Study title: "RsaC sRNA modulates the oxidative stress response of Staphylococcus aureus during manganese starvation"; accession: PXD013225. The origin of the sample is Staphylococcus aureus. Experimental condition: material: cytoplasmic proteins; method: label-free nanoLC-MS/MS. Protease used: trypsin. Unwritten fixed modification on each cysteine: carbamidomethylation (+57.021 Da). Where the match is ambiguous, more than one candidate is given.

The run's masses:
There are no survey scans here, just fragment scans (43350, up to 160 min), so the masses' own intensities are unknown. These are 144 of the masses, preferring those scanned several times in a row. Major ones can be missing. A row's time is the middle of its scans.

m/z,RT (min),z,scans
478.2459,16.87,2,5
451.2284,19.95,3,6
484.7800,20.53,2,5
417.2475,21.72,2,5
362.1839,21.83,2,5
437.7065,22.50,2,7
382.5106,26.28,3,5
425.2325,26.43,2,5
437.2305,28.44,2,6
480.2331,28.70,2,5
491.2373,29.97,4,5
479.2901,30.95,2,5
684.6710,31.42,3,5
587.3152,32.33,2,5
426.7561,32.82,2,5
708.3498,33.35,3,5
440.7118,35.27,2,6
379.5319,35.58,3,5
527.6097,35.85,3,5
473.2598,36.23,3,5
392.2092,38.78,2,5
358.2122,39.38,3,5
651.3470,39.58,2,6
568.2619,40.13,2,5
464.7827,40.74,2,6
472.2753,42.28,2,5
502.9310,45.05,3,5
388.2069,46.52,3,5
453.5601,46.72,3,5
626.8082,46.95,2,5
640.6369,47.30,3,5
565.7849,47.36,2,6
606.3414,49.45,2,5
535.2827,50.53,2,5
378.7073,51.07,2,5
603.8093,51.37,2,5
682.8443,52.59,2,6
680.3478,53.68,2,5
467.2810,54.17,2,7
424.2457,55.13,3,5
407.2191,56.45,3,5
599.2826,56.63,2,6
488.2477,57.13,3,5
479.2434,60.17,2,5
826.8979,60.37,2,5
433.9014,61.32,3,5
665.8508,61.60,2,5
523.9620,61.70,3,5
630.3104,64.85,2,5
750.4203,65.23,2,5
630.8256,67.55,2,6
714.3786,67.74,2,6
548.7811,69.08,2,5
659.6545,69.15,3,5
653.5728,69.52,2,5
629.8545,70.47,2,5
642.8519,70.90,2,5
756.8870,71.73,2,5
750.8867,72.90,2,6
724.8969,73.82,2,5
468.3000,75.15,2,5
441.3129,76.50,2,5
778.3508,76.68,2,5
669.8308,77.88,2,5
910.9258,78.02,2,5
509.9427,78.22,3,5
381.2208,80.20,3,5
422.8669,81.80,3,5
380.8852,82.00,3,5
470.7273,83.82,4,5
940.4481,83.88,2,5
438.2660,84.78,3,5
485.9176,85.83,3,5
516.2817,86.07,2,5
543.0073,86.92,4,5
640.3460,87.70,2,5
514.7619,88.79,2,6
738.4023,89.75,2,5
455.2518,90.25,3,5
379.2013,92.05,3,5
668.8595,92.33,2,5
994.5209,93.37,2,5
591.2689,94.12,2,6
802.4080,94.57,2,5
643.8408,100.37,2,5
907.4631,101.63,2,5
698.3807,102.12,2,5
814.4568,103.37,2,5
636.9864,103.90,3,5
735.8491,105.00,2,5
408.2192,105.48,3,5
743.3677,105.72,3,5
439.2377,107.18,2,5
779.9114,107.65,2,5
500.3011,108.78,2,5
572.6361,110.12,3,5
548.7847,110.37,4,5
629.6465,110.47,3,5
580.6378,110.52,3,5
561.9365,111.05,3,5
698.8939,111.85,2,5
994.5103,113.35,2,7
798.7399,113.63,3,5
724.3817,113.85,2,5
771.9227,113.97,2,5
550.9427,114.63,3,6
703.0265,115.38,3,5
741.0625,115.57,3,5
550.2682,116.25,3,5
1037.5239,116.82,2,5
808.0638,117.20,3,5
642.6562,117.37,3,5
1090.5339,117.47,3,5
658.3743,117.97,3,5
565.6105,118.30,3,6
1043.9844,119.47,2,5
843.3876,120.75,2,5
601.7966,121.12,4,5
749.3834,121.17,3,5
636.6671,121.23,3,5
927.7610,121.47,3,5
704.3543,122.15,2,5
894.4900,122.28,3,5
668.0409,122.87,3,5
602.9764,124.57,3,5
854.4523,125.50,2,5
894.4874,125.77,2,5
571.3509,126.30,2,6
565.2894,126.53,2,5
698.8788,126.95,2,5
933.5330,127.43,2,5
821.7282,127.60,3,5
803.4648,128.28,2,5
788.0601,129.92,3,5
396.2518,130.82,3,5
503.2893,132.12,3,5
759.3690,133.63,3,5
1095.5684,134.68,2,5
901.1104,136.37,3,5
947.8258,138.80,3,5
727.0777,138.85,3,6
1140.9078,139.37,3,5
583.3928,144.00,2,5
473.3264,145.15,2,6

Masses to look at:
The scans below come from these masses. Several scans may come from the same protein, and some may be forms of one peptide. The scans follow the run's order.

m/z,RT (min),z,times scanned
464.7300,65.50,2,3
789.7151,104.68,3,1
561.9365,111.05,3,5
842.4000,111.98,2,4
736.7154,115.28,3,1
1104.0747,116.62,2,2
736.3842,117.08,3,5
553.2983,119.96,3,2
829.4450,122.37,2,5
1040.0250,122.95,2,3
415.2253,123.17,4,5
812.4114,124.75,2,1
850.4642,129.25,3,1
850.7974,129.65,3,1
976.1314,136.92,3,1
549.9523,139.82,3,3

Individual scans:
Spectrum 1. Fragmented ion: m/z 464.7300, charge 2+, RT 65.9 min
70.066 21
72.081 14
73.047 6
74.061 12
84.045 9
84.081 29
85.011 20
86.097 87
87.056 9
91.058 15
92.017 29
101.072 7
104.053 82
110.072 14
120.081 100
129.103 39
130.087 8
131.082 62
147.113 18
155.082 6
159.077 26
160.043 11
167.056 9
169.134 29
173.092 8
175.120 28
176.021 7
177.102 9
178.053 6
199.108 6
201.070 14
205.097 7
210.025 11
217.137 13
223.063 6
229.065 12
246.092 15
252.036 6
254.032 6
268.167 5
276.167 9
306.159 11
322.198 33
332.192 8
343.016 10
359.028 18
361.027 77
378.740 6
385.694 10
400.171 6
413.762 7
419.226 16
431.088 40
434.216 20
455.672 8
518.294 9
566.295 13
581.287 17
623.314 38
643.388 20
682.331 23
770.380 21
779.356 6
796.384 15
Potential peptides:
1. SAFGFSGQK 99%
What each peak is:
70.066 21 unknown
72.081 14 unknown
73.047 6 unknown
74.061 12 unknown
84.045 9 immonium Q-NH3
84.081 29 immonium K-NH3
85.011 20 unknown
86.097 87 unknown
87.056 9 unknown
91.058 15 unknown
92.017 29 unknown
101.072 7 immonium Q
104.053 82 unknown
110.072 14 unknown
120.081 100 immonium F
129.103 39 y_1-H2O
130.087 8 y_1-NH3
131.082 62 a_2
147.113 18 y_1
155.082 6 unknown
159.077 26 b_2
160.043 11 unknown
167.056 9 unknown
169.134 29 unknown
173.092 8 unknown
175.120 28 unknown
176.021 7 unknown
177.102 9 unknown
178.053 6 unknown
199.108 6 unknown
201.070 14 unknown
205.097 7 unknown
210.025 11 unknown
217.137 13 unknown
223.063 6 unknown
229.065 12 unknown
246.092 15 unknown
252.036 6 unknown
254.032 6 unknown
268.167 5 unknown
276.167 9 unknown
306.159 11 unknown
322.198 33 unknown
332.192 8 y_3
343.016 10 unknown
359.028 18 unknown
361.027 77 unknown
378.740 6 unknown
385.694 10 y_7 2+
400.171 6 unknown
413.762 7 unknown
419.226 16 y_4
431.088 40 unknown
434.216 20 unknown
455.672 8 unknown
518.294 9 unknown
566.295 13 y_5
581.287 17 unknown
623.314 38 y_6
643.388 20 unknown
682.331 23 unknown
770.380 21 y_7
779.356 6 unknown
796.384 15 unknown

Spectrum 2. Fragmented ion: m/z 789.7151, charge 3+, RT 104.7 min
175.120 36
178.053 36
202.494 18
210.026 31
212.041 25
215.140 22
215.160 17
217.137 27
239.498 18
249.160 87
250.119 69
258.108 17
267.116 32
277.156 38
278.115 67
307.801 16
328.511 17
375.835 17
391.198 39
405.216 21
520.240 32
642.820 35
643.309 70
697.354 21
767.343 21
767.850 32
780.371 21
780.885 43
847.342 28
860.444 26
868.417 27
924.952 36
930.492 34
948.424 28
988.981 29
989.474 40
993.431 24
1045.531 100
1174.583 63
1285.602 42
Potential peptides:
1. NYIEIGKEEGKLEQGGGTDDSK 60%
What each peak is:
175.120 36 unknown
178.053 36 unknown
202.494 18 unknown
210.026 31 unknown
212.041 25 unknown
215.140 22 unknown
215.160 17 unknown
217.137 27 unknown
239.498 18 unknown
249.160 87 unknown
250.119 69 a_2
258.108 17 unknown
267.116 32 unknown
277.156 38 unknown
278.115 67 b_2
307.801 16 unknown
328.511 17 unknown
375.835 17 unknown
391.198 39 b_3
405.216 21 unknown
520.240 32 b_4
642.820 35 unknown
643.309 70 unknown
697.354 21 y_20 3+
767.343 21 unknown
767.850 32 unknown
780.371 21 unknown
780.885 43 unknown
847.342 28 y_9-NH3
860.444 26 unknown
868.417 27 unknown
924.952 36 unknown
930.492 34 unknown
948.424 28 unknown
988.981 29 y_19 2+
989.474 40 y_19 2+ M+1
993.431 24 y_10
1045.531 100 y_20 2+
1174.583 63 unknown
1285.602 42 unknown

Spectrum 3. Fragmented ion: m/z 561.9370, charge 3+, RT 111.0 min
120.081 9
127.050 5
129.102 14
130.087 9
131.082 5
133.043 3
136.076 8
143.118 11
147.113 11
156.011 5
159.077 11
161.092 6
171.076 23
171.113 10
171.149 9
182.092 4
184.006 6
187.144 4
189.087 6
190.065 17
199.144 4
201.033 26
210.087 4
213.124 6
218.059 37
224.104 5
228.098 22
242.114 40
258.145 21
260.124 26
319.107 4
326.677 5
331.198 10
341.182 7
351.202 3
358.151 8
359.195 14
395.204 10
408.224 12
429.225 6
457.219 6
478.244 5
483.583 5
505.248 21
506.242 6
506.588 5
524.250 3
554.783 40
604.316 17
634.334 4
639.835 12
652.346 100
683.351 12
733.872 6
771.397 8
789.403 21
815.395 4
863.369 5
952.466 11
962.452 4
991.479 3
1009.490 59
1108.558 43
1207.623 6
Potential peptides:
1. GCTSAVVGYHPFGGFK 99%
What each peak is:
120.081 9 immonium F
127.050 5 unknown
129.102 14 y_1-H2O
130.087 9 y_1-NH3
131.082 5 int SA-CO
133.043 3 immonium C(cam)
136.076 8 immonium Y
143.118 11 int AV-CO
147.113 11 y_1
156.011 5 unknown
159.077 11 int SA
161.092 6 int TS-CO
171.076 23 int TS-H2O
171.113 10 int AV
171.149 9 int VV-CO
182.092 4 unknown
184.006 6 unknown
187.144 4 unknown
189.087 6 int TS
190.065 17 a_2
199.144 4 int VV
201.033 26 unknown
210.087 4 unknown
213.124 6 unknown
218.059 37 b_2
224.104 5 unknown
228.098 22 unknown
242.114 40 int TSA-H2O
258.145 21 int SAV
260.124 26 int TSA
319.107 4 b_3
326.677 5 y_6 2+
331.198 10 unknown
341.182 7 unknown
351.202 3 y_3
358.151 8 int GYH
359.195 14 int TSAV
395.204 10 y_7 2+
408.224 12 y_4
429.225 6 unknown
457.219 6 int VGYH
478.244 5 unknown
483.583 5 unknown
505.248 21 y_9 2+
506.242 6 int PFGGF
506.588 5 unknown
524.250 3 unknown
554.783 40 y_10 2+
604.316 17 y_11 2+
634.334 4 unknown
639.835 12 y_12 2+
652.346 100 y_6
683.351 12 y_13 2+
733.872 6 y_14 2+
771.397 8 unknown
789.403 21 y_7
815.395 4 unknown
863.369 5 unknown
952.466 11 y_8
962.452 4 unknown
991.479 3 unknown
1009.490 59 y_9
1108.558 43 y_10
1207.623 6 y_11

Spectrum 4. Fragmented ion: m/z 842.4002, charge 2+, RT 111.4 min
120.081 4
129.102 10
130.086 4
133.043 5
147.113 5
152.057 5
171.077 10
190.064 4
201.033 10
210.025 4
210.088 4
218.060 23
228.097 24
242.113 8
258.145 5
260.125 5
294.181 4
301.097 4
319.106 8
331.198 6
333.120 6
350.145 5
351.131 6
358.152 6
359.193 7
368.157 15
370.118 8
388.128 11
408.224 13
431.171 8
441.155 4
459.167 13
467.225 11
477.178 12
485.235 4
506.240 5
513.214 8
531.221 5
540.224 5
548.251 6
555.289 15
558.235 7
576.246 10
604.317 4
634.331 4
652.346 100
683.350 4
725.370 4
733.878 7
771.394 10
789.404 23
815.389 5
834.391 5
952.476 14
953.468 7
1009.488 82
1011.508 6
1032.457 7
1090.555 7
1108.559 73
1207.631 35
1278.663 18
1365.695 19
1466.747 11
The same neutral mass as scan 3, in a different charge state and at about the same time. The peaks in common include that scan's y_7, y_8, y_9, y_10, y_11, y_11 2+, y_13 2+ and y_14 2+.
Potential peptides:
1. GCTSAVVGYHPFGGFK 99%
What each peak is:
120.081 4 immonium F
129.102 10 y_1-H2O
130.086 4 y_1-NH3
133.043 5 immonium C(cam)
147.113 5 y_1
152.057 5 unknown
171.077 10 unknown
190.064 4 a_2
201.033 10 unknown
210.025 4 unknown
210.088 4 unknown
218.060 23 b_2
228.097 24 unknown
242.113 8 int TSA-H2O
258.145 5 int SAV
260.125 5 int TSA
294.181 4 y_2
301.097 4 b_3-H2O
319.106 8 b_3
331.198 6 unknown
333.120 6 unknown
350.145 5 unknown
351.131 6 unknown
358.152 6 int GYH
359.193 7 int TSAV
368.157 15 unknown
370.118 8 unknown
388.128 11 b_4-H2O
408.224 13 y_4
431.171 8 unknown
441.155 4 unknown
459.167 13 b_5-H2O
467.225 11 unknown
477.178 12 b_5
485.235 4 unknown
506.240 5 int PFGGF
513.214 8 unknown
531.221 5 unknown
540.224 5 unknown
548.251 6 a_6
555.289 15 y_5
558.235 7 b_6-H2O
576.246 10 b_6
604.317 4 y_11 2+
634.331 4 unknown
652.346 100 y_6
683.350 4 y_13 2+
725.370 4 y_14-NH3 2+
733.878 7 y_14 2+
771.394 10 unknown
789.404 23 y_7
815.389 5 unknown
834.391 5 unknown
952.476 14 y_8
953.468 7 unknown
1009.488 82 y_9
1011.508 6 unknown
1032.457 7 b_10
1090.555 7 unknown
1108.559 73 y_10
1207.631 35 y_11
1278.663 18 y_12
1365.695 19 y_13
1466.747 11 y_14

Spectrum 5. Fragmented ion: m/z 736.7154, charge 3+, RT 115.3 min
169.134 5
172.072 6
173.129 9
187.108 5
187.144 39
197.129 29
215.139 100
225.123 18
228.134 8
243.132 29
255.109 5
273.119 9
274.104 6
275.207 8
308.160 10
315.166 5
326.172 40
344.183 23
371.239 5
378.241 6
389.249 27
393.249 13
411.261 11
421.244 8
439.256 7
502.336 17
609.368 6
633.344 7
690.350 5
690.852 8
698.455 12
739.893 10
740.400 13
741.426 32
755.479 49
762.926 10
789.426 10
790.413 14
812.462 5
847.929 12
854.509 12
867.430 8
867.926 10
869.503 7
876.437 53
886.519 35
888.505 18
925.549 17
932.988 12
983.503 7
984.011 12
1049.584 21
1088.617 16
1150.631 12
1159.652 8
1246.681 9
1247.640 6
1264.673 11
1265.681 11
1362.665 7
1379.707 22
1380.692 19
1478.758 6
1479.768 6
Potential peptides:
1. ELTLGN(+0.98)TVDNTYMGPVINKK 99%
What each peak is:
169.134 5 int PV-CO
172.072 6 unknown
173.129 9 unknown
187.108 5 unknown
187.144 39 unknown
197.129 29 int PV
215.139 100 a_2
225.123 18 b_2-H2O
228.134 8 int IN
243.132 29 b_2
255.109 5 unknown
273.119 9 unknown
274.104 6 int GN(+0.98)T
275.207 8 y_2
308.160 10 unknown
315.166 5 unknown
326.172 40 b_3-H2O
344.183 23 b_3
371.239 5 y_3-H2O
378.241 6 y_7 2+
389.249 27 y_3
393.249 13 unknown
411.261 11 unknown
421.244 8 unknown
439.256 7 b_4-H2O
502.336 17 y_4
609.368 6 unknown
633.344 7 unknown
690.350 5 y_12 2+
690.852 8 y_12 2+ M+1
698.455 12 y_6
739.893 10 y_13 2+
740.400 13 y_13 2+ M+1
741.426 32 unknown
755.479 49 y_7
762.926 10 unknown
789.426 10 unknown
790.413 14 y_14 2+
812.462 5 unknown
847.929 12 y_15 2+
854.509 12 unknown
867.430 8 y_16-H2O 2+
867.926 10 y_16-NH3 2+
869.503 7 y_8-NH3
876.437 53 y_16 2+
886.519 35 y_8
888.505 18 unknown
925.549 17 unknown
932.988 12 y_17 2+
983.503 7 y_18 2+
984.011 12 y_18 2+ M+1
1049.584 21 y_9
1088.617 16 unknown
1150.631 12 y_10
1159.652 8 unknown
1246.681 9 y_11-H2O
1247.640 6 y_11-NH3
1264.673 11 y_11
1265.681 11 y_11 M+1
1362.665 7 y_12-NH3
1379.707 22 y_12
1380.692 19 unknown
1478.758 6 y_13
1479.768 6 y_13 M+1

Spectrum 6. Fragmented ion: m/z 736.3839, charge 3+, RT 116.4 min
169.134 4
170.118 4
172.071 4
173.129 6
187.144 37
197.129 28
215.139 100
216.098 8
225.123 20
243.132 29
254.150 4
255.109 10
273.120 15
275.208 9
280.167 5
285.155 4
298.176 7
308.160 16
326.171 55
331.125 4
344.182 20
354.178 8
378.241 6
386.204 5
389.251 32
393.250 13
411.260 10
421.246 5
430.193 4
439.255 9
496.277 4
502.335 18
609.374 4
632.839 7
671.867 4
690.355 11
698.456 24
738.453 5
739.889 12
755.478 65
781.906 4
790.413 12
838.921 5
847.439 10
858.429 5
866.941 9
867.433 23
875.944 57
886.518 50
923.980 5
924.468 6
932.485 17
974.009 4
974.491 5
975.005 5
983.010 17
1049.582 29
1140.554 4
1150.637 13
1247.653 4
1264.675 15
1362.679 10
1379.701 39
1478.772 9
Against scan 5, this peptide measures about 0.99 Da lighter. The peaks in common include that scan's y_9, y_10, y_11, y_12, y_12 2+, y_13, y_13 2+ and y_14 2+. Moved by the same mass, divided by the ion's charge: that scan's y_15 2+ to 847.44, y_16 2+ to 875.94, y_17 2+ to 932.49, y_18 2+ to 983.01.
Potential peptides:
1. ELTLGNTVDNTYMGPVINKK 99%
What each peak is:
169.134 4 int PV-CO
170.118 4 unknown
172.071 4 int GN
173.129 6 unknown
187.144 37 unknown
197.129 28 int PV
215.139 100 a_2
216.098 8 int NT
225.123 20 b_2-H2O
243.132 29 b_2
254.150 4 int GPV
255.109 10 int GNT-H2O
273.120 15 int GNT
275.208 9 y_2
280.167 5 unknown
285.155 4 int LGN
298.176 7 unknown
308.160 16 unknown
326.171 55 b_3-H2O
331.125 4 int DNT
344.182 20 b_3
354.178 8 unknown
378.241 6 y_7 2+
386.204 5 int TLGN
389.251 32 y_3
393.250 13 unknown
411.260 10 unknown
421.246 5 unknown
430.193 4 int NTVD
439.255 9 b_4-H2O
496.277 4 b_5-H2O
502.335 18 y_4
609.374 4 unknown
632.839 7 y_11 2+
671.867 4 unknown
690.355 11 y_12 2+
698.456 24 y_6
738.453 5 y_7-NH3
739.889 12 y_13 2+
755.478 65 y_7
781.906 4 y_14-NH3 2+
790.413 12 y_14 2+
838.921 5 y_15-NH3 2+
847.439 10 y_15 2+
858.429 5 unknown
866.941 9 y_16-H2O 2+
867.433 23 y_16-NH3 2+
875.944 57 y_16 2+
886.518 50 y_8
923.980 5 y_17-NH3 2+
924.468 6 unknown
932.485 17 y_17 2+
974.009 4 y_18-H2O 2+
974.491 5 y_18-NH3 2+
975.005 5 unknown
983.010 17 y_18 2+
1049.582 29 y_9
1140.554 4 b_11-H2O
1150.637 13 y_10
1247.653 4 y_11-NH3
1264.675 15 y_11
1362.679 10 y_12-NH3
1379.701 39 y_12
1478.772 9 y_13

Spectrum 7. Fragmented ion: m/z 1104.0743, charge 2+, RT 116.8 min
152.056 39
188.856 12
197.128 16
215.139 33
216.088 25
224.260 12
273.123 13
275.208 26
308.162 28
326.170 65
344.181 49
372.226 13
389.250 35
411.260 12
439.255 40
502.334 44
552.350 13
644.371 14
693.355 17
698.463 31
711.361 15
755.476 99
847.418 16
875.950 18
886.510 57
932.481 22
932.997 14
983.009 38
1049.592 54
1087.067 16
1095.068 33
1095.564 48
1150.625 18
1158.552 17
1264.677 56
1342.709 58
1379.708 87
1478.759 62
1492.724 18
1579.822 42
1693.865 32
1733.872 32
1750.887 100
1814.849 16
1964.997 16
The same neutral mass as scan 6, at another charge and at about the same time. Recurring here: scan 6's y_9, y_10, y_11, y_12, y_13, y_16 2+, y_17 2+ and y_18 2+.
Potential peptides:
1. ELTLGNTVDNTYMGPVINKK 99%
What each peak is:
152.056 39 unknown
188.856 12 unknown
197.128 16 int PV
215.139 33 a_2
216.088 25 unknown
224.260 12 unknown
273.123 13 unknown
275.208 26 y_2
308.162 28 unknown
326.170 65 b_3-H2O
344.181 49 b_3
372.226 13 y_3-NH3
389.250 35 y_3
411.260 12 unknown
439.255 40 b_4-H2O
502.334 44 y_4
552.350 13 int PVINK
644.371 14 unknown
693.355 17 unknown
698.463 31 y_6
711.361 15 b_7-H2O
755.476 99 y_7
847.418 16 y_15 2+
875.950 18 y_16 2+
886.510 57 y_8
932.481 22 y_17 2+
932.997 14 unknown
983.009 38 y_18 2+
1049.592 54 y_9
1087.067 16 unknown
1095.068 33 precursor-H2O 2+
1095.564 48 precursor-NH3 2+
1150.625 18 y_10
1158.552 17 b_11
1264.677 56 y_11
1342.709 58 unknown
1379.708 87 y_12
1478.759 62 y_13
1492.724 18 unknown
1579.822 42 y_14
1693.865 32 y_15
1733.872 32 y_16-NH3
1750.887 100 y_16
1814.849 16 unknown
1964.997 16 y_18

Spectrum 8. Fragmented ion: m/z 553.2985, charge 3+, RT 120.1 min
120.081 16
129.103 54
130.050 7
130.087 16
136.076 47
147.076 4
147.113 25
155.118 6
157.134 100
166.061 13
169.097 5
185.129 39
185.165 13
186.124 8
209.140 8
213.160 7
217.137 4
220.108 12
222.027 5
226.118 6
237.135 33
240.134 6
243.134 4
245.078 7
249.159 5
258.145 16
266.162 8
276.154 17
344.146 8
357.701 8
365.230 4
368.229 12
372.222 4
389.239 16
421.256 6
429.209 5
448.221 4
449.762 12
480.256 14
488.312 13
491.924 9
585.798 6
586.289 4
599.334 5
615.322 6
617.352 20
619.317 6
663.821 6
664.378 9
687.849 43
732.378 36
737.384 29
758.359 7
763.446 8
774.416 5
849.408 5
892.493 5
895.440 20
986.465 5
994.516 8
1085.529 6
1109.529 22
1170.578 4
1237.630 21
Potential peptides:
1. AIVHKDVYDEVLEK 99%
What each peak is:
120.081 16 unknown
129.103 54 y_1-H2O
130.050 7 unknown
130.087 16 y_1-NH3
136.076 47 immonium Y
147.076 4 unknown
147.113 25 y_1
155.118 6 unknown
157.134 100 a_2
166.061 13 unknown
169.097 5 unknown
185.129 39 b_2
185.165 13 int IV-CO
186.124 8 unknown
209.140 8 int VH-CO
213.160 7 int IV
217.137 4 unknown
220.108 12 unknown
222.027 5 unknown
226.118 6 unknown
237.135 33 int VH
240.134 6 unknown
243.134 4 int LE
245.078 7 int DE
249.159 5 unknown
258.145 16 y_2-H2O
266.162 8 int HK
276.154 17 y_2
344.146 8 int DEV
357.701 8 unknown
365.230 4 int VHK
368.229 12 unknown
372.222 4 unknown
389.239 16 y_3
421.256 6 b_4
429.209 5 unknown
448.221 4 y_7 2+
449.762 12 unknown
480.256 14 int VHKD
488.312 13 y_4
491.924 9 y_12 3+
585.798 6 b_10 2+
586.289 4 unknown
599.334 5 y_5-H2O
615.322 6 unknown
617.352 20 y_5
619.317 6 y_10 2+
663.821 6 unknown
664.378 9 b_6
687.849 43 y_11 2+
732.378 36 y_6
737.384 29 y_12 2+
758.359 7 unknown
763.446 8 b_7
774.416 5 unknown
849.408 5 unknown
892.493 5 unknown
895.440 20 y_7
986.465 5 unknown
994.516 8 y_8
1085.529 6 unknown
1109.529 22 y_9
1170.578 4 b_10
1237.630 21 y_10

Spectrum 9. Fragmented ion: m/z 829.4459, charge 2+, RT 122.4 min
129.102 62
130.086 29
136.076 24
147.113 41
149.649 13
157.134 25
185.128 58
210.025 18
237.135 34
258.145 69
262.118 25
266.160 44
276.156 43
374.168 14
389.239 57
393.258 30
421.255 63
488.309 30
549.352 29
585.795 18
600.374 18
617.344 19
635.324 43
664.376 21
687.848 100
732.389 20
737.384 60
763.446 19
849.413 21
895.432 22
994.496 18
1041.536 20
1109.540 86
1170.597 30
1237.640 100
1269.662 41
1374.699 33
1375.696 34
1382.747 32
The same neutral mass as scan 8, in a different charge state, but 2 min later. The peaks in common include that scan's y_5, y_6, y_7, y_8, y_9, y_10, y_11 2+ and y_12 2+.
Potential peptides:
1. AIVHKDVYDEVLEK 99%
What each peak is:
129.102 62 y_1-H2O
130.086 29 y_1-NH3
136.076 24 immonium Y
147.113 41 y_1
149.649 13 unknown
157.134 25 a_2
185.128 58 b_2
210.025 18 unknown
237.135 34 int VH
258.145 69 y_2-H2O
262.118 25 unknown
266.160 44 int HK
276.156 43 y_2
374.168 14 unknown
389.239 57 y_3
393.258 30 a_4
421.255 63 b_4
488.309 30 y_4
549.352 29 b_5
585.795 18 b_10 2+
600.374 18 unknown
617.344 19 y_5
635.324 43 b_11 2+
664.376 21 b_6
687.848 100 y_11 2+
732.389 20 y_6
737.384 60 y_12 2+
763.446 19 b_7
849.413 21 unknown
895.432 22 y_7
994.496 18 y_8
1041.536 20 b_9
1109.540 86 y_9
1170.597 30 b_10
1237.640 100 y_10
1269.662 41 b_11
1374.699 33 y_11
1375.696 34 y_11 M+1
1382.747 32 b_12

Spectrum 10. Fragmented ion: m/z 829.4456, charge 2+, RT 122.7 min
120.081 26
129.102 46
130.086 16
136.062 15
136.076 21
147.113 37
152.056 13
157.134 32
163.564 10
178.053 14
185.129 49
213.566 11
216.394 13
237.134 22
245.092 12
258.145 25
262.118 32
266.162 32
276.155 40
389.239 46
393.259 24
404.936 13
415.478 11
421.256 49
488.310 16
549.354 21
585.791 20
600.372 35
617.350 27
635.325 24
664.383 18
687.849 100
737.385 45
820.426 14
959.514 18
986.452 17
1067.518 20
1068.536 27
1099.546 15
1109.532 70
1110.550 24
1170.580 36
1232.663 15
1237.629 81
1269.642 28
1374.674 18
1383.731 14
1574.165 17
The same precursor as scan 9 and at about the same time. Recurring here: that scan's y_3, y_4, y_5, y_9, y_10, y_11, y_11 2+ and y_12 2+.
Potential peptides:
1. AIVHKDVYDEVLEK 99%
What each peak is:
120.081 26 unknown
129.102 46 y_1-H2O
130.086 16 y_1-NH3
136.062 15 unknown
136.076 21 immonium Y
147.113 37 y_1
152.056 13 unknown
157.134 32 a_2
163.564 10 unknown
178.053 14 unknown
185.129 49 b_2
213.566 11 unknown
216.394 13 unknown
237.134 22 int VH
245.092 12 unknown
258.145 25 y_2-H2O
262.118 32 unknown
266.162 32 int HK
276.155 40 y_2
389.239 46 y_3
393.259 24 a_4
404.936 13 unknown
415.478 11 unknown
421.256 49 b_4
488.310 16 y_4
549.354 21 b_5
585.791 20 b_10 2+
600.372 35 unknown
617.350 27 y_5
635.325 24 b_11 2+
664.383 18 b_6
687.849 100 y_11 2+
737.385 45 y_12 2+
820.426 14 precursor-H2O 2+
959.514 18 unknown
986.452 17 unknown
1067.518 20 unknown
1068.536 27 unknown
1099.546 15 unknown
1109.532 70 y_9
1110.550 24 unknown
1170.580 36 b_10
1232.663 15 unknown
1237.629 81 y_10
1269.642 28 b_11
1374.674 18 y_11
1383.731 14 unknown
1574.165 17 unknown

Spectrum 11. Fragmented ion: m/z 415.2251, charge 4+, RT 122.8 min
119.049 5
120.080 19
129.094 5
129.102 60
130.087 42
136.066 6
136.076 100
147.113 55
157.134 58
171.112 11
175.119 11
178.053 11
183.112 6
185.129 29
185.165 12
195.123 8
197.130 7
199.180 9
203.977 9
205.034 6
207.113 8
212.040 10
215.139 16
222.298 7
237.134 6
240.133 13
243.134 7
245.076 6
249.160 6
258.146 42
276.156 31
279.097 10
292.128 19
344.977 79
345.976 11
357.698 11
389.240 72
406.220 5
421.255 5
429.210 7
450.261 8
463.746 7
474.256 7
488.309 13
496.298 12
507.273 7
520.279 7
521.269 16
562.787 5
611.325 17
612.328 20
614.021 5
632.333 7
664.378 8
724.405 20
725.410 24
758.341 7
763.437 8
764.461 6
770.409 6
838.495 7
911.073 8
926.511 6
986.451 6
Same neutral mass as scan 8, at another charge, but 3 min later. The peaks in common include that scan's b_2, b_4, b_6, y_1, y_2, y_3 and y_4.
Potential peptides:
1. AIVHKDVYDEVLEK 99%
What each peak is:
119.049 5 unknown
120.080 19 unknown
129.094 5 unknown
129.102 60 y_1-H2O
130.087 42 y_1-NH3
136.066 6 unknown
136.076 100 immonium Y
147.113 55 y_1
157.134 58 a_2
171.112 11 unknown
175.119 11 unknown
178.053 11 unknown
183.112 6 unknown
185.129 29 b_2
185.165 12 unknown
195.123 8 y_3 2+
197.130 7 unknown
199.180 9 unknown
203.977 9 unknown
205.034 6 unknown
207.113 8 unknown
212.040 10 unknown
215.139 16 int LE-CO
222.298 7 unknown
237.134 6 int VH
240.133 13 unknown
243.134 7 int LE
245.076 6 int DE
249.160 6 unknown
258.146 42 y_2-H2O
276.156 31 y_2
279.097 10 int YD
292.128 19 unknown
344.977 79 unknown
345.976 11 unknown
357.698 11 unknown
389.240 72 y_3
406.220 5 unknown
421.255 5 b_4
429.210 7 unknown
450.261 8 unknown
463.746 7 unknown
474.256 7 unknown
488.309 13 y_4
496.298 12 unknown
507.273 7 unknown
520.279 7 unknown
521.269 16 b_9 2+
562.787 5 unknown
611.325 17 unknown
612.328 20 unknown
614.021 5 unknown
632.333 7 unknown
664.378 8 b_6
724.405 20 unknown
725.410 24 unknown
758.341 7 unknown
763.437 8 unknown
764.461 6 unknown
770.409 6 unknown
838.495 7 unknown
911.073 8 unknown
926.511 6 b_8
986.451 6 unknown

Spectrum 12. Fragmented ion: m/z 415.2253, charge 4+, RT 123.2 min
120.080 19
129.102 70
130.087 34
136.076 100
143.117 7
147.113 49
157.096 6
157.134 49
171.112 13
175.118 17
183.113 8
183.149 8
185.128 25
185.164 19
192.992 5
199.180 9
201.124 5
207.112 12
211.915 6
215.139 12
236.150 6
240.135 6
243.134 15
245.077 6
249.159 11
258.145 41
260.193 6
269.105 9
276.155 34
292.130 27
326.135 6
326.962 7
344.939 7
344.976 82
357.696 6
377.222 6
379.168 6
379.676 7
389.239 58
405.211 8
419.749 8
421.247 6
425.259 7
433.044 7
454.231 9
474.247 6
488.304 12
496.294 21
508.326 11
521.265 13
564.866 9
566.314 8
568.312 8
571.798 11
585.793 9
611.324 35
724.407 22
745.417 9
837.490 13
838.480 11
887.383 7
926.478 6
Same precursor as scan 11 and at about the same time. Recurring here: scan 11's b_2, b_9 2+, y_1, y_2, y_3 and y_4.
Potential peptides:
1. AIVHKDVYDEVLEK 90%
What each peak is:
120.080 19 unknown
129.102 70 y_1-H2O
130.087 34 y_1-NH3
136.076 100 immonium Y
143.117 7 unknown
147.113 49 y_1
157.096 6 unknown
157.134 49 a_2
171.112 13 unknown
175.118 17 unknown
183.113 8 unknown
183.149 8 unknown
185.128 25 b_2
185.164 19 unknown
192.992 5 unknown
199.180 9 unknown
201.124 5 unknown
207.112 12 unknown
211.915 6 unknown
215.139 12 unknown
236.150 6 unknown
240.135 6 unknown
243.134 15 unknown
245.077 6 unknown
249.159 11 unknown
258.145 41 y_2-H2O
260.193 6 unknown
269.105 9 unknown
276.155 34 y_2
292.130 27 unknown
326.135 6 unknown
326.962 7 unknown
344.939 7 unknown
344.976 82 unknown
357.696 6 unknown
377.222 6 unknown
379.168 6 unknown
379.676 7 unknown
389.239 58 y_3
405.211 8 unknown
419.749 8 unknown
421.247 6 unknown
425.259 7 unknown
433.044 7 unknown
454.231 9 unknown
474.247 6 unknown
488.304 12 y_4
496.294 21 unknown
508.326 11 unknown
521.265 13 b_9 2+
564.866 9 unknown
566.314 8 unknown
568.312 8 unknown
571.798 11 unknown
585.793 9 b_10 2+
611.324 35 unknown
724.407 22 unknown
745.417 9 unknown
837.490 13 unknown
838.480 11 unknown
887.383 7 unknown
926.478 6 unknown

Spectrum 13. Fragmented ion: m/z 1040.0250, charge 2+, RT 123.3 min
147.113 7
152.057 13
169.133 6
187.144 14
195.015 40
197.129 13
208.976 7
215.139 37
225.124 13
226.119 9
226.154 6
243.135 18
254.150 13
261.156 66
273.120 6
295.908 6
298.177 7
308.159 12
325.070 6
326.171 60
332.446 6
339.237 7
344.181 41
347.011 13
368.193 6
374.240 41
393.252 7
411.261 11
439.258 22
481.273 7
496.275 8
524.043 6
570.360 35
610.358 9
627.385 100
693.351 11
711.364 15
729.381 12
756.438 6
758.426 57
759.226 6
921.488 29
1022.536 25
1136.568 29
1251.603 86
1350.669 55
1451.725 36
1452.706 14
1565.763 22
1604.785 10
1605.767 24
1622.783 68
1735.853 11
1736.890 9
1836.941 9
Relative to scan 6, this peptide measures about 128.09 Da lighter. Shared peaks include scan 6's b_2 and b_3. Moved by the same mass: that scan's y_2 to 147.11 (y_1 here), y_3 to 261.16 (y_2 here), y_4 to 374.24 (y_3 here), y_6 to 570.36 (y_5 here), y_7 to 627.39 (y_6 here).
Potential peptides:
1. ELTLGNTVDNTYMGPVINK 99%
What each peak is:
147.113 7 y_1
152.057 13 unknown
169.133 6 int PV-CO
187.144 14 unknown
195.015 40 unknown
197.129 13 int PV
208.976 7 unknown
215.139 37 a_2
225.124 13 b_2-H2O
226.119 9 unknown
226.154 6 unknown
243.135 18 b_2
254.150 13 int GPV
261.156 66 y_2
273.120 6 int GNT
295.908 6 unknown
298.177 7 unknown
308.159 12 unknown
325.070 6 unknown
326.171 60 b_3-H2O
332.446 6 unknown
339.237 7 unknown
344.181 41 b_3
347.011 13 unknown
368.193 6 unknown
374.240 41 y_3
393.252 7 unknown
411.261 11 unknown
439.258 22 b_4-H2O
481.273 7 unknown
496.275 8 b_5-H2O
524.043 6 unknown
570.360 35 y_5
610.358 9 y_6-NH3
627.385 100 y_6
693.351 11 unknown
711.364 15 b_7-H2O
729.381 12 b_7
756.438 6 unknown
758.426 57 y_7
759.226 6 unknown
921.488 29 y_8
1022.536 25 y_9
1136.568 29 y_10
1251.603 86 y_11
1350.669 55 y_12
1451.725 36 y_13
1452.706 14 unknown
1565.763 22 y_14
1604.785 10 y_15-H2O
1605.767 24 y_15-NH3
1622.783 68 y_15
1735.853 11 y_16
1736.890 9 unknown
1836.941 9 y_17

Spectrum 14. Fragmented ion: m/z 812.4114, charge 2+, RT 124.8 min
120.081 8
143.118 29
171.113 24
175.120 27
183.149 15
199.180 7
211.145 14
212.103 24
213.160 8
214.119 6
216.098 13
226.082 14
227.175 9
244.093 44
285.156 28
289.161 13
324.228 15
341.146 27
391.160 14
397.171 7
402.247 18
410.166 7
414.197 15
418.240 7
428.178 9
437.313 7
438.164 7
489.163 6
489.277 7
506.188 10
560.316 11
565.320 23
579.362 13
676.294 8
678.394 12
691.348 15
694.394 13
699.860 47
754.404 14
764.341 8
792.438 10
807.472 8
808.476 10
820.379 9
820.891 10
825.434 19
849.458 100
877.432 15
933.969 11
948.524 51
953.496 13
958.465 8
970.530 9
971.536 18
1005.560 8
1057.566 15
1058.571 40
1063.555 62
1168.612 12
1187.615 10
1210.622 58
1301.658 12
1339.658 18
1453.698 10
Potential peptides:
1. AVNEFDVGNLYLNR 99%
What each peak is:
120.081 8 immonium F
143.118 29 a_2
171.113 24 b_2
175.120 27 y_1
183.149 15 unknown
199.180 7 unknown
211.145 14 unknown
212.103 24 unknown
213.160 8 unknown
214.119 6 int VN
216.098 13 unknown
226.082 14 unknown
227.175 9 unknown
244.093 44 unknown
285.156 28 b_3
289.161 13 y_2
324.228 15 unknown
341.146 27 unknown
391.160 14 int NEF
397.171 7 b_4-NH3
402.247 18 y_3
410.166 7 unknown
414.197 15 b_4
418.240 7 unknown
428.178 9 unknown
437.313 7 unknown
438.164 7 unknown
489.163 6 unknown
489.277 7 unknown
506.188 10 int NEFD
560.316 11 unknown
565.320 23 unknown
579.362 13 unknown
676.294 8 b_6
678.394 12 y_5
691.348 15 unknown
694.394 13 unknown
699.860 47 unknown
754.404 14 unknown
764.341 8 unknown
792.438 10 y_6
807.472 8 unknown
808.476 10 unknown
820.379 9 unknown
820.891 10 unknown
825.434 19 unknown
849.458 100 y_7
877.432 15 unknown
933.969 11 unknown
948.524 51 y_8
953.496 13 unknown
958.465 8 unknown
970.530 9 unknown
971.536 18 unknown
1005.560 8 unknown
1057.566 15 unknown
1058.571 40 unknown
1063.555 62 y_9
1168.612 12 unknown
1187.615 10 unknown
1210.622 58 y_10
1301.658 12 unknown
1339.658 18 y_11
1453.698 10 y_12
Probable co-eluting peptide: GDANPILLIDEDDVQAGHAASVGR (3+, m/z 811.74): b_3 244.09; y_4 418.24; y_5 489.28; y_6 560.32; y_9 825.43; y_10 953.50

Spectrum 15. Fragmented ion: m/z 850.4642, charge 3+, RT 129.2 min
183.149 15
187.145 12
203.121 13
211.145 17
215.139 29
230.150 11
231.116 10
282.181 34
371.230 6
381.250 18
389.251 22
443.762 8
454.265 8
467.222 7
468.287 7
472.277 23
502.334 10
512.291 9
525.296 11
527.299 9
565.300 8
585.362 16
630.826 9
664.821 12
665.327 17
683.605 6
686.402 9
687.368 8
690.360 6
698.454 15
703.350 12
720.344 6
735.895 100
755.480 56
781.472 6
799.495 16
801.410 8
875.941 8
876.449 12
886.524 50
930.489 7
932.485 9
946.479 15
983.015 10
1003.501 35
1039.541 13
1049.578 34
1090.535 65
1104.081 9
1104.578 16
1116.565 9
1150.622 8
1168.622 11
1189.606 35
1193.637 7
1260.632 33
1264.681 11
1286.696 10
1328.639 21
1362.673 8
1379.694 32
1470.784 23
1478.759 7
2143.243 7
Compared with scan 7, this peptide measures about 342.24 Da heavier. Shared peaks include that scan's y_9, y_10, y_11, y_12, y_13, y_16 2+, y_17 2+ and y_18 2+. Moved by the same mass: that scan's b_3 to 686.40 (b_6 here).
Potential peptides:
1. LTKELTLGNTVDNTYMGPVINKK 99%
What each peak is:
183.149 15 unknown
187.145 12 a_2
203.121 13 unknown
211.145 17 unknown
215.139 29 b_2
230.150 11 int TK
231.116 10 unknown
282.181 34 unknown
371.230 6 int KEL
381.250 18 unknown
389.251 22 y_3
443.762 8 y_8 2+
454.265 8 b_4-H2O
467.222 7 unknown
468.287 7 unknown
472.277 23 b_4
502.334 10 y_4
512.291 9 unknown
525.296 11 y_9 2+
527.299 9 b_10-H2O 2+
565.300 8 unknown
585.362 16 b_5
630.826 9 unknown
664.821 12 unknown
665.327 17 unknown
683.605 6 unknown
686.402 9 b_6
687.368 8 unknown
690.360 6 y_12 2+
698.454 15 y_6
703.350 12 unknown
720.344 6 unknown
735.895 100 unknown
755.480 56 y_7
781.472 6 b_7-H2O
799.495 16 b_7
801.410 8 unknown
875.941 8 y_16 2+
876.449 12 y_16 2+ M+1
886.524 50 y_8
930.489 7 unknown
932.485 9 y_17 2+
946.479 15 unknown
983.015 10 y_18 2+
1003.501 35 unknown
1039.541 13 y_19 2+
1049.578 34 y_9
1090.535 65 unknown
1104.081 9 y_20 2+
1104.578 16 y_20 2+ M+1
1116.565 9 unknown
1150.622 8 y_10
1168.622 11 unknown
1189.606 35 unknown
1193.637 7 b_22-NH3 2+
1260.632 33 unknown
1264.681 11 y_11
1286.696 10 unknown
1328.639 21 unknown
1362.673 8 y_12-NH3
1379.694 32 y_12
1470.784 23 unknown
1478.759 7 y_13
2143.243 7 unknown
Probable co-eluting peptide: VMPLAVSGPFHSSLMK (2+, m/z 850.95): b_2 231.12; b_5 512.29; y_5 565.30; y_8 946.48; y_9 1003.50; y_10 1090.54; y_11 1189.61; y_14 1470.78

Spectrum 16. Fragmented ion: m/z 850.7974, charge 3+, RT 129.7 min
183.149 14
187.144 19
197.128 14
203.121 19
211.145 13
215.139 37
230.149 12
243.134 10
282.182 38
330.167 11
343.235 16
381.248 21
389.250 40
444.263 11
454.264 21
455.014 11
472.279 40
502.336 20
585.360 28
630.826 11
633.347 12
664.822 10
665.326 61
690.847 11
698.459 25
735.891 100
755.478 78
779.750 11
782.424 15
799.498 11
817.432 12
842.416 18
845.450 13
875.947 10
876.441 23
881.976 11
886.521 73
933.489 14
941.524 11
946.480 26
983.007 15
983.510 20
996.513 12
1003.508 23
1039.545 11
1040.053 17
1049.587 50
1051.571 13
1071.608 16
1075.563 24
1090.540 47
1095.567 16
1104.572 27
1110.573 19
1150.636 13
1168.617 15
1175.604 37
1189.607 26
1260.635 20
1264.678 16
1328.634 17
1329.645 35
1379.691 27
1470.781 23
Potential peptides:
1. LTKELTLGNTVDNTYMGPVINKK picked at isotope +1 95%
What each peak is:
183.149 14 unknown
187.144 19 a_2
197.128 14 b_2-H2O
203.121 19 unknown
211.145 13 unknown
215.139 37 b_2
230.149 12 int TK
243.134 10 int EL
282.182 38 unknown
330.167 11 unknown
343.235 16 b_3
381.248 21 unknown
389.250 40 y_3
444.263 11 unknown
454.264 21 b_4-H2O
455.014 11 unknown
472.279 40 b_4
502.336 20 y_4
585.360 28 b_5
630.826 11 unknown
633.347 12 unknown
664.822 10 unknown
665.326 61 unknown
690.847 11 unknown
698.459 25 y_6
735.891 100 unknown
755.478 78 y_7
779.750 11 unknown
782.424 15 unknown
799.498 11 b_7
817.432 12 unknown
842.416 18 unknown
845.450 13 unknown
875.947 10 y_16 2+
876.441 23 unknown
881.976 11 unknown
886.521 73 y_8
933.489 14 unknown
941.524 11 unknown
946.480 26 unknown
983.007 15 y_18 2+
983.510 20 y_18 2+ M+1
996.513 12 unknown
1003.508 23 unknown
1039.545 11 y_19 2+
1040.053 17 y_19 2+ M+1
1049.587 50 y_9
1051.571 13 unknown
1071.608 16 b_10
1075.563 24 unknown
1090.540 47 unknown
1095.567 16 y_20-NH3 2+
1104.572 27 unknown
1110.573 19 unknown
1150.636 13 y_10
1168.617 15 unknown
1175.604 37 unknown
1189.607 26 unknown
1260.635 20 unknown
1264.678 16 y_11
1328.634 17 unknown
1329.645 35 unknown
1379.691 27 y_12
1470.781 23 unknown

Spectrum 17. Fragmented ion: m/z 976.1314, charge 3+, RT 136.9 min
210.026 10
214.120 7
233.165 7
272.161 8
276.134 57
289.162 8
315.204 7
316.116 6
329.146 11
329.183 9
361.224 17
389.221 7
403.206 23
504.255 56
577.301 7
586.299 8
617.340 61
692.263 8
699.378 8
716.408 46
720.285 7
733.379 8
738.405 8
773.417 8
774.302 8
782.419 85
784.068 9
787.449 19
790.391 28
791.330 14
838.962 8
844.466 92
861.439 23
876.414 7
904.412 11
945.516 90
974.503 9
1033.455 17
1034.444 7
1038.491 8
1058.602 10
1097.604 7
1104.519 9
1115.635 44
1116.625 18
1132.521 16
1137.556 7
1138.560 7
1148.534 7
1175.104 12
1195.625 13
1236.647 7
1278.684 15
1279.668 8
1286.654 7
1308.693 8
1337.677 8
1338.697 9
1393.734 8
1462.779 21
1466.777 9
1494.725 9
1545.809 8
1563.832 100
Potential peptides:
1. VNDFDEAIEVANDTDYGLTGAVITNNR 99%
What each peak is:
210.026 10 unknown
214.120 7 b_2
233.165 7 unknown
272.161 8 int GLT
276.134 57 unknown
289.162 8 y_2
315.204 7 unknown
316.116 6 int DEA
329.146 11 b_3
329.183 9 int ITN
361.224 17 unknown
389.221 7 unknown
403.206 23 y_3
504.255 56 y_4
577.301 7 unknown
586.299 8 unknown
617.340 61 y_5
692.263 8 unknown
699.378 8 y_6-NH3
716.408 46 y_6
720.285 7 b_6
733.379 8 unknown
738.405 8 unknown
773.417 8 unknown
774.302 8 b_7-NH3
782.419 85 unknown
784.068 9 unknown
787.449 19 y_7
790.391 28 unknown
791.330 14 b_7
838.962 8 unknown
844.466 92 y_8
861.439 23 unknown
876.414 7 a_8
904.412 11 b_8
945.516 90 y_9
974.503 9 unknown
1033.455 17 b_9
1034.444 7 unknown
1038.491 8 unknown
1058.602 10 y_10
1097.604 7 y_11-H2O
1104.519 9 a_10
1115.635 44 y_11
1116.625 18 unknown
1132.521 16 b_10
1137.556 7 unknown
1138.560 7 unknown
1148.534 7 unknown
1175.104 12 unknown
1195.625 13 unknown
1236.647 7 unknown
1278.684 15 y_12
1279.668 8 unknown
1286.654 7 unknown
1308.693 8 unknown
1337.677 8 unknown
1338.697 9 unknown
1393.734 8 unknown
1462.779 21 unknown
1466.777 9 unknown
1494.725 9 unknown
1545.809 8 unknown
1563.832 100 unknown

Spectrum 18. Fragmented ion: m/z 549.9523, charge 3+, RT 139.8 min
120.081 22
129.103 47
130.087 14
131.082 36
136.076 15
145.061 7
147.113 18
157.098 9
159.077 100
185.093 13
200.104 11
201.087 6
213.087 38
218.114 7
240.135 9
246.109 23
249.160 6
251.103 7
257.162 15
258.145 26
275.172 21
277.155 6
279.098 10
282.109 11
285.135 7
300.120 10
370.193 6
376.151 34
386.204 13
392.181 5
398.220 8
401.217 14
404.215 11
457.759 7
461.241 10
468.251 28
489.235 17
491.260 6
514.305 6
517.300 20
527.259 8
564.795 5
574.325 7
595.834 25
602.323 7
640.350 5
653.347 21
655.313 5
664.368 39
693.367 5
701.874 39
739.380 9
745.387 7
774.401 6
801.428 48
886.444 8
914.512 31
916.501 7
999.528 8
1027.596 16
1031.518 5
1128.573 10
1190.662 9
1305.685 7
Potential peptides:
1. TGSPDYLLHFLEQK 99%
What each peak is:
120.081 22 immonium F
129.103 47 y_1-H2O
130.087 14 y_1-NH3
131.082 36 a_2
136.076 15 immonium Y
145.061 7 int GS
147.113 18 y_1
157.098 9 int SP-CO
159.077 100 b_2
185.093 13 int SP
200.104 11 unknown
201.087 6 unknown
213.087 38 int PD
218.114 7 a_3
240.135 9 unknown
246.109 23 b_3
249.160 6 int YL-CO
251.103 7 int DY-CO
257.162 15 y_2-H2O
258.145 26 y_2-NH3
275.172 21 y_2
277.155 6 int YL
279.098 10 int DY
282.109 11 int SPD-H2O
285.135 7 int HF
300.120 10 int SPD
370.193 6 unknown
376.151 34 int PDY
386.204 13 y_3-H2O
392.181 5 int DYL
398.220 8 int LHF
401.217 14 y_6 2+
404.215 11 y_3
457.759 7 y_7 2+
461.241 10 unknown
468.251 28 y_11 3+
489.235 17 int PDYL
491.260 6 unknown
514.305 6 y_8 2+
517.300 20 y_4
527.259 8 int HFLE
564.795 5 unknown
574.325 7 unknown
595.834 25 y_9 2+
602.323 7 int PDYLL
640.350 5 unknown
653.347 21 y_10 2+
655.313 5 unknown
664.368 39 y_5
693.367 5 y_11-NH3 2+
701.874 39 y_11 2+
739.380 9 int PDYLLH
745.387 7 y_12 2+
774.401 6 unknown
801.428 48 y_6
886.444 8 unknown
914.512 31 y_7
916.501 7 unknown
999.528 8 unknown
1027.596 16 y_8
1031.518 5 unknown
1128.573 10 unknown
1190.662 9 y_9
1305.685 7 y_10

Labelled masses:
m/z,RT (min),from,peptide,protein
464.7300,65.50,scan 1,SAFGFSGQK,rocA
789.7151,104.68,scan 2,NYIEIGKEEGKLEQGGGTDDSK (uncertain),"rocA, if the peptide is right"
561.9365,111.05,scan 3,GCTSAVVGYHPFGGFK,rocA
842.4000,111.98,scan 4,GCTSAVVGYHPFGGFK,rocA
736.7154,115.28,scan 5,ELTLGN(+0.98)TVDNTYMGPVINKK,rocA
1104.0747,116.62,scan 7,ELTLGNTVDNTYMGPVINKK,rocA
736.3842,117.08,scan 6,ELTLGNTVDNTYMGPVINKK,rocA
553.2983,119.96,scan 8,AIVHKDVYDEVLEK,rocA
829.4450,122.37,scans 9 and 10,AIVHKDVYDEVLEK,rocA
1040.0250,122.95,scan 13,ELTLGNTVDNTYMGPVINK,rocA
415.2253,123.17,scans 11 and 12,AIVHKDVYDEVLEK,rocA
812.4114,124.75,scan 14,AVNEFDVGNLYLNR,rocA
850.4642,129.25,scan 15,LTKELTLGNTVDNTYMGPVINKK,rocA
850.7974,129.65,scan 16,LTKELTLGNTVDNTYMGPVINKK picked at isotope +1,rocA
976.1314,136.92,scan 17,VNDFDEAIEVANDTDYGLTGAVITNNR,rocA
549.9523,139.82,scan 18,TGSPDYLLHFLEQK,rocA

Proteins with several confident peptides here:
- Scans 1, 3, 4, 5, 6, 7, 8, 9, 10, 11, 12, 13, 14, 15, 16, 17 and 18: 9 peptides of 1-pyrroline-5-carboxylate dehydrogenase (rocA, P63939). These scans cover residues 311-319, 326-339, 343-365, 426-452, 458-487 and 495-508 of its 514 residues. Scan 2 may belong here too.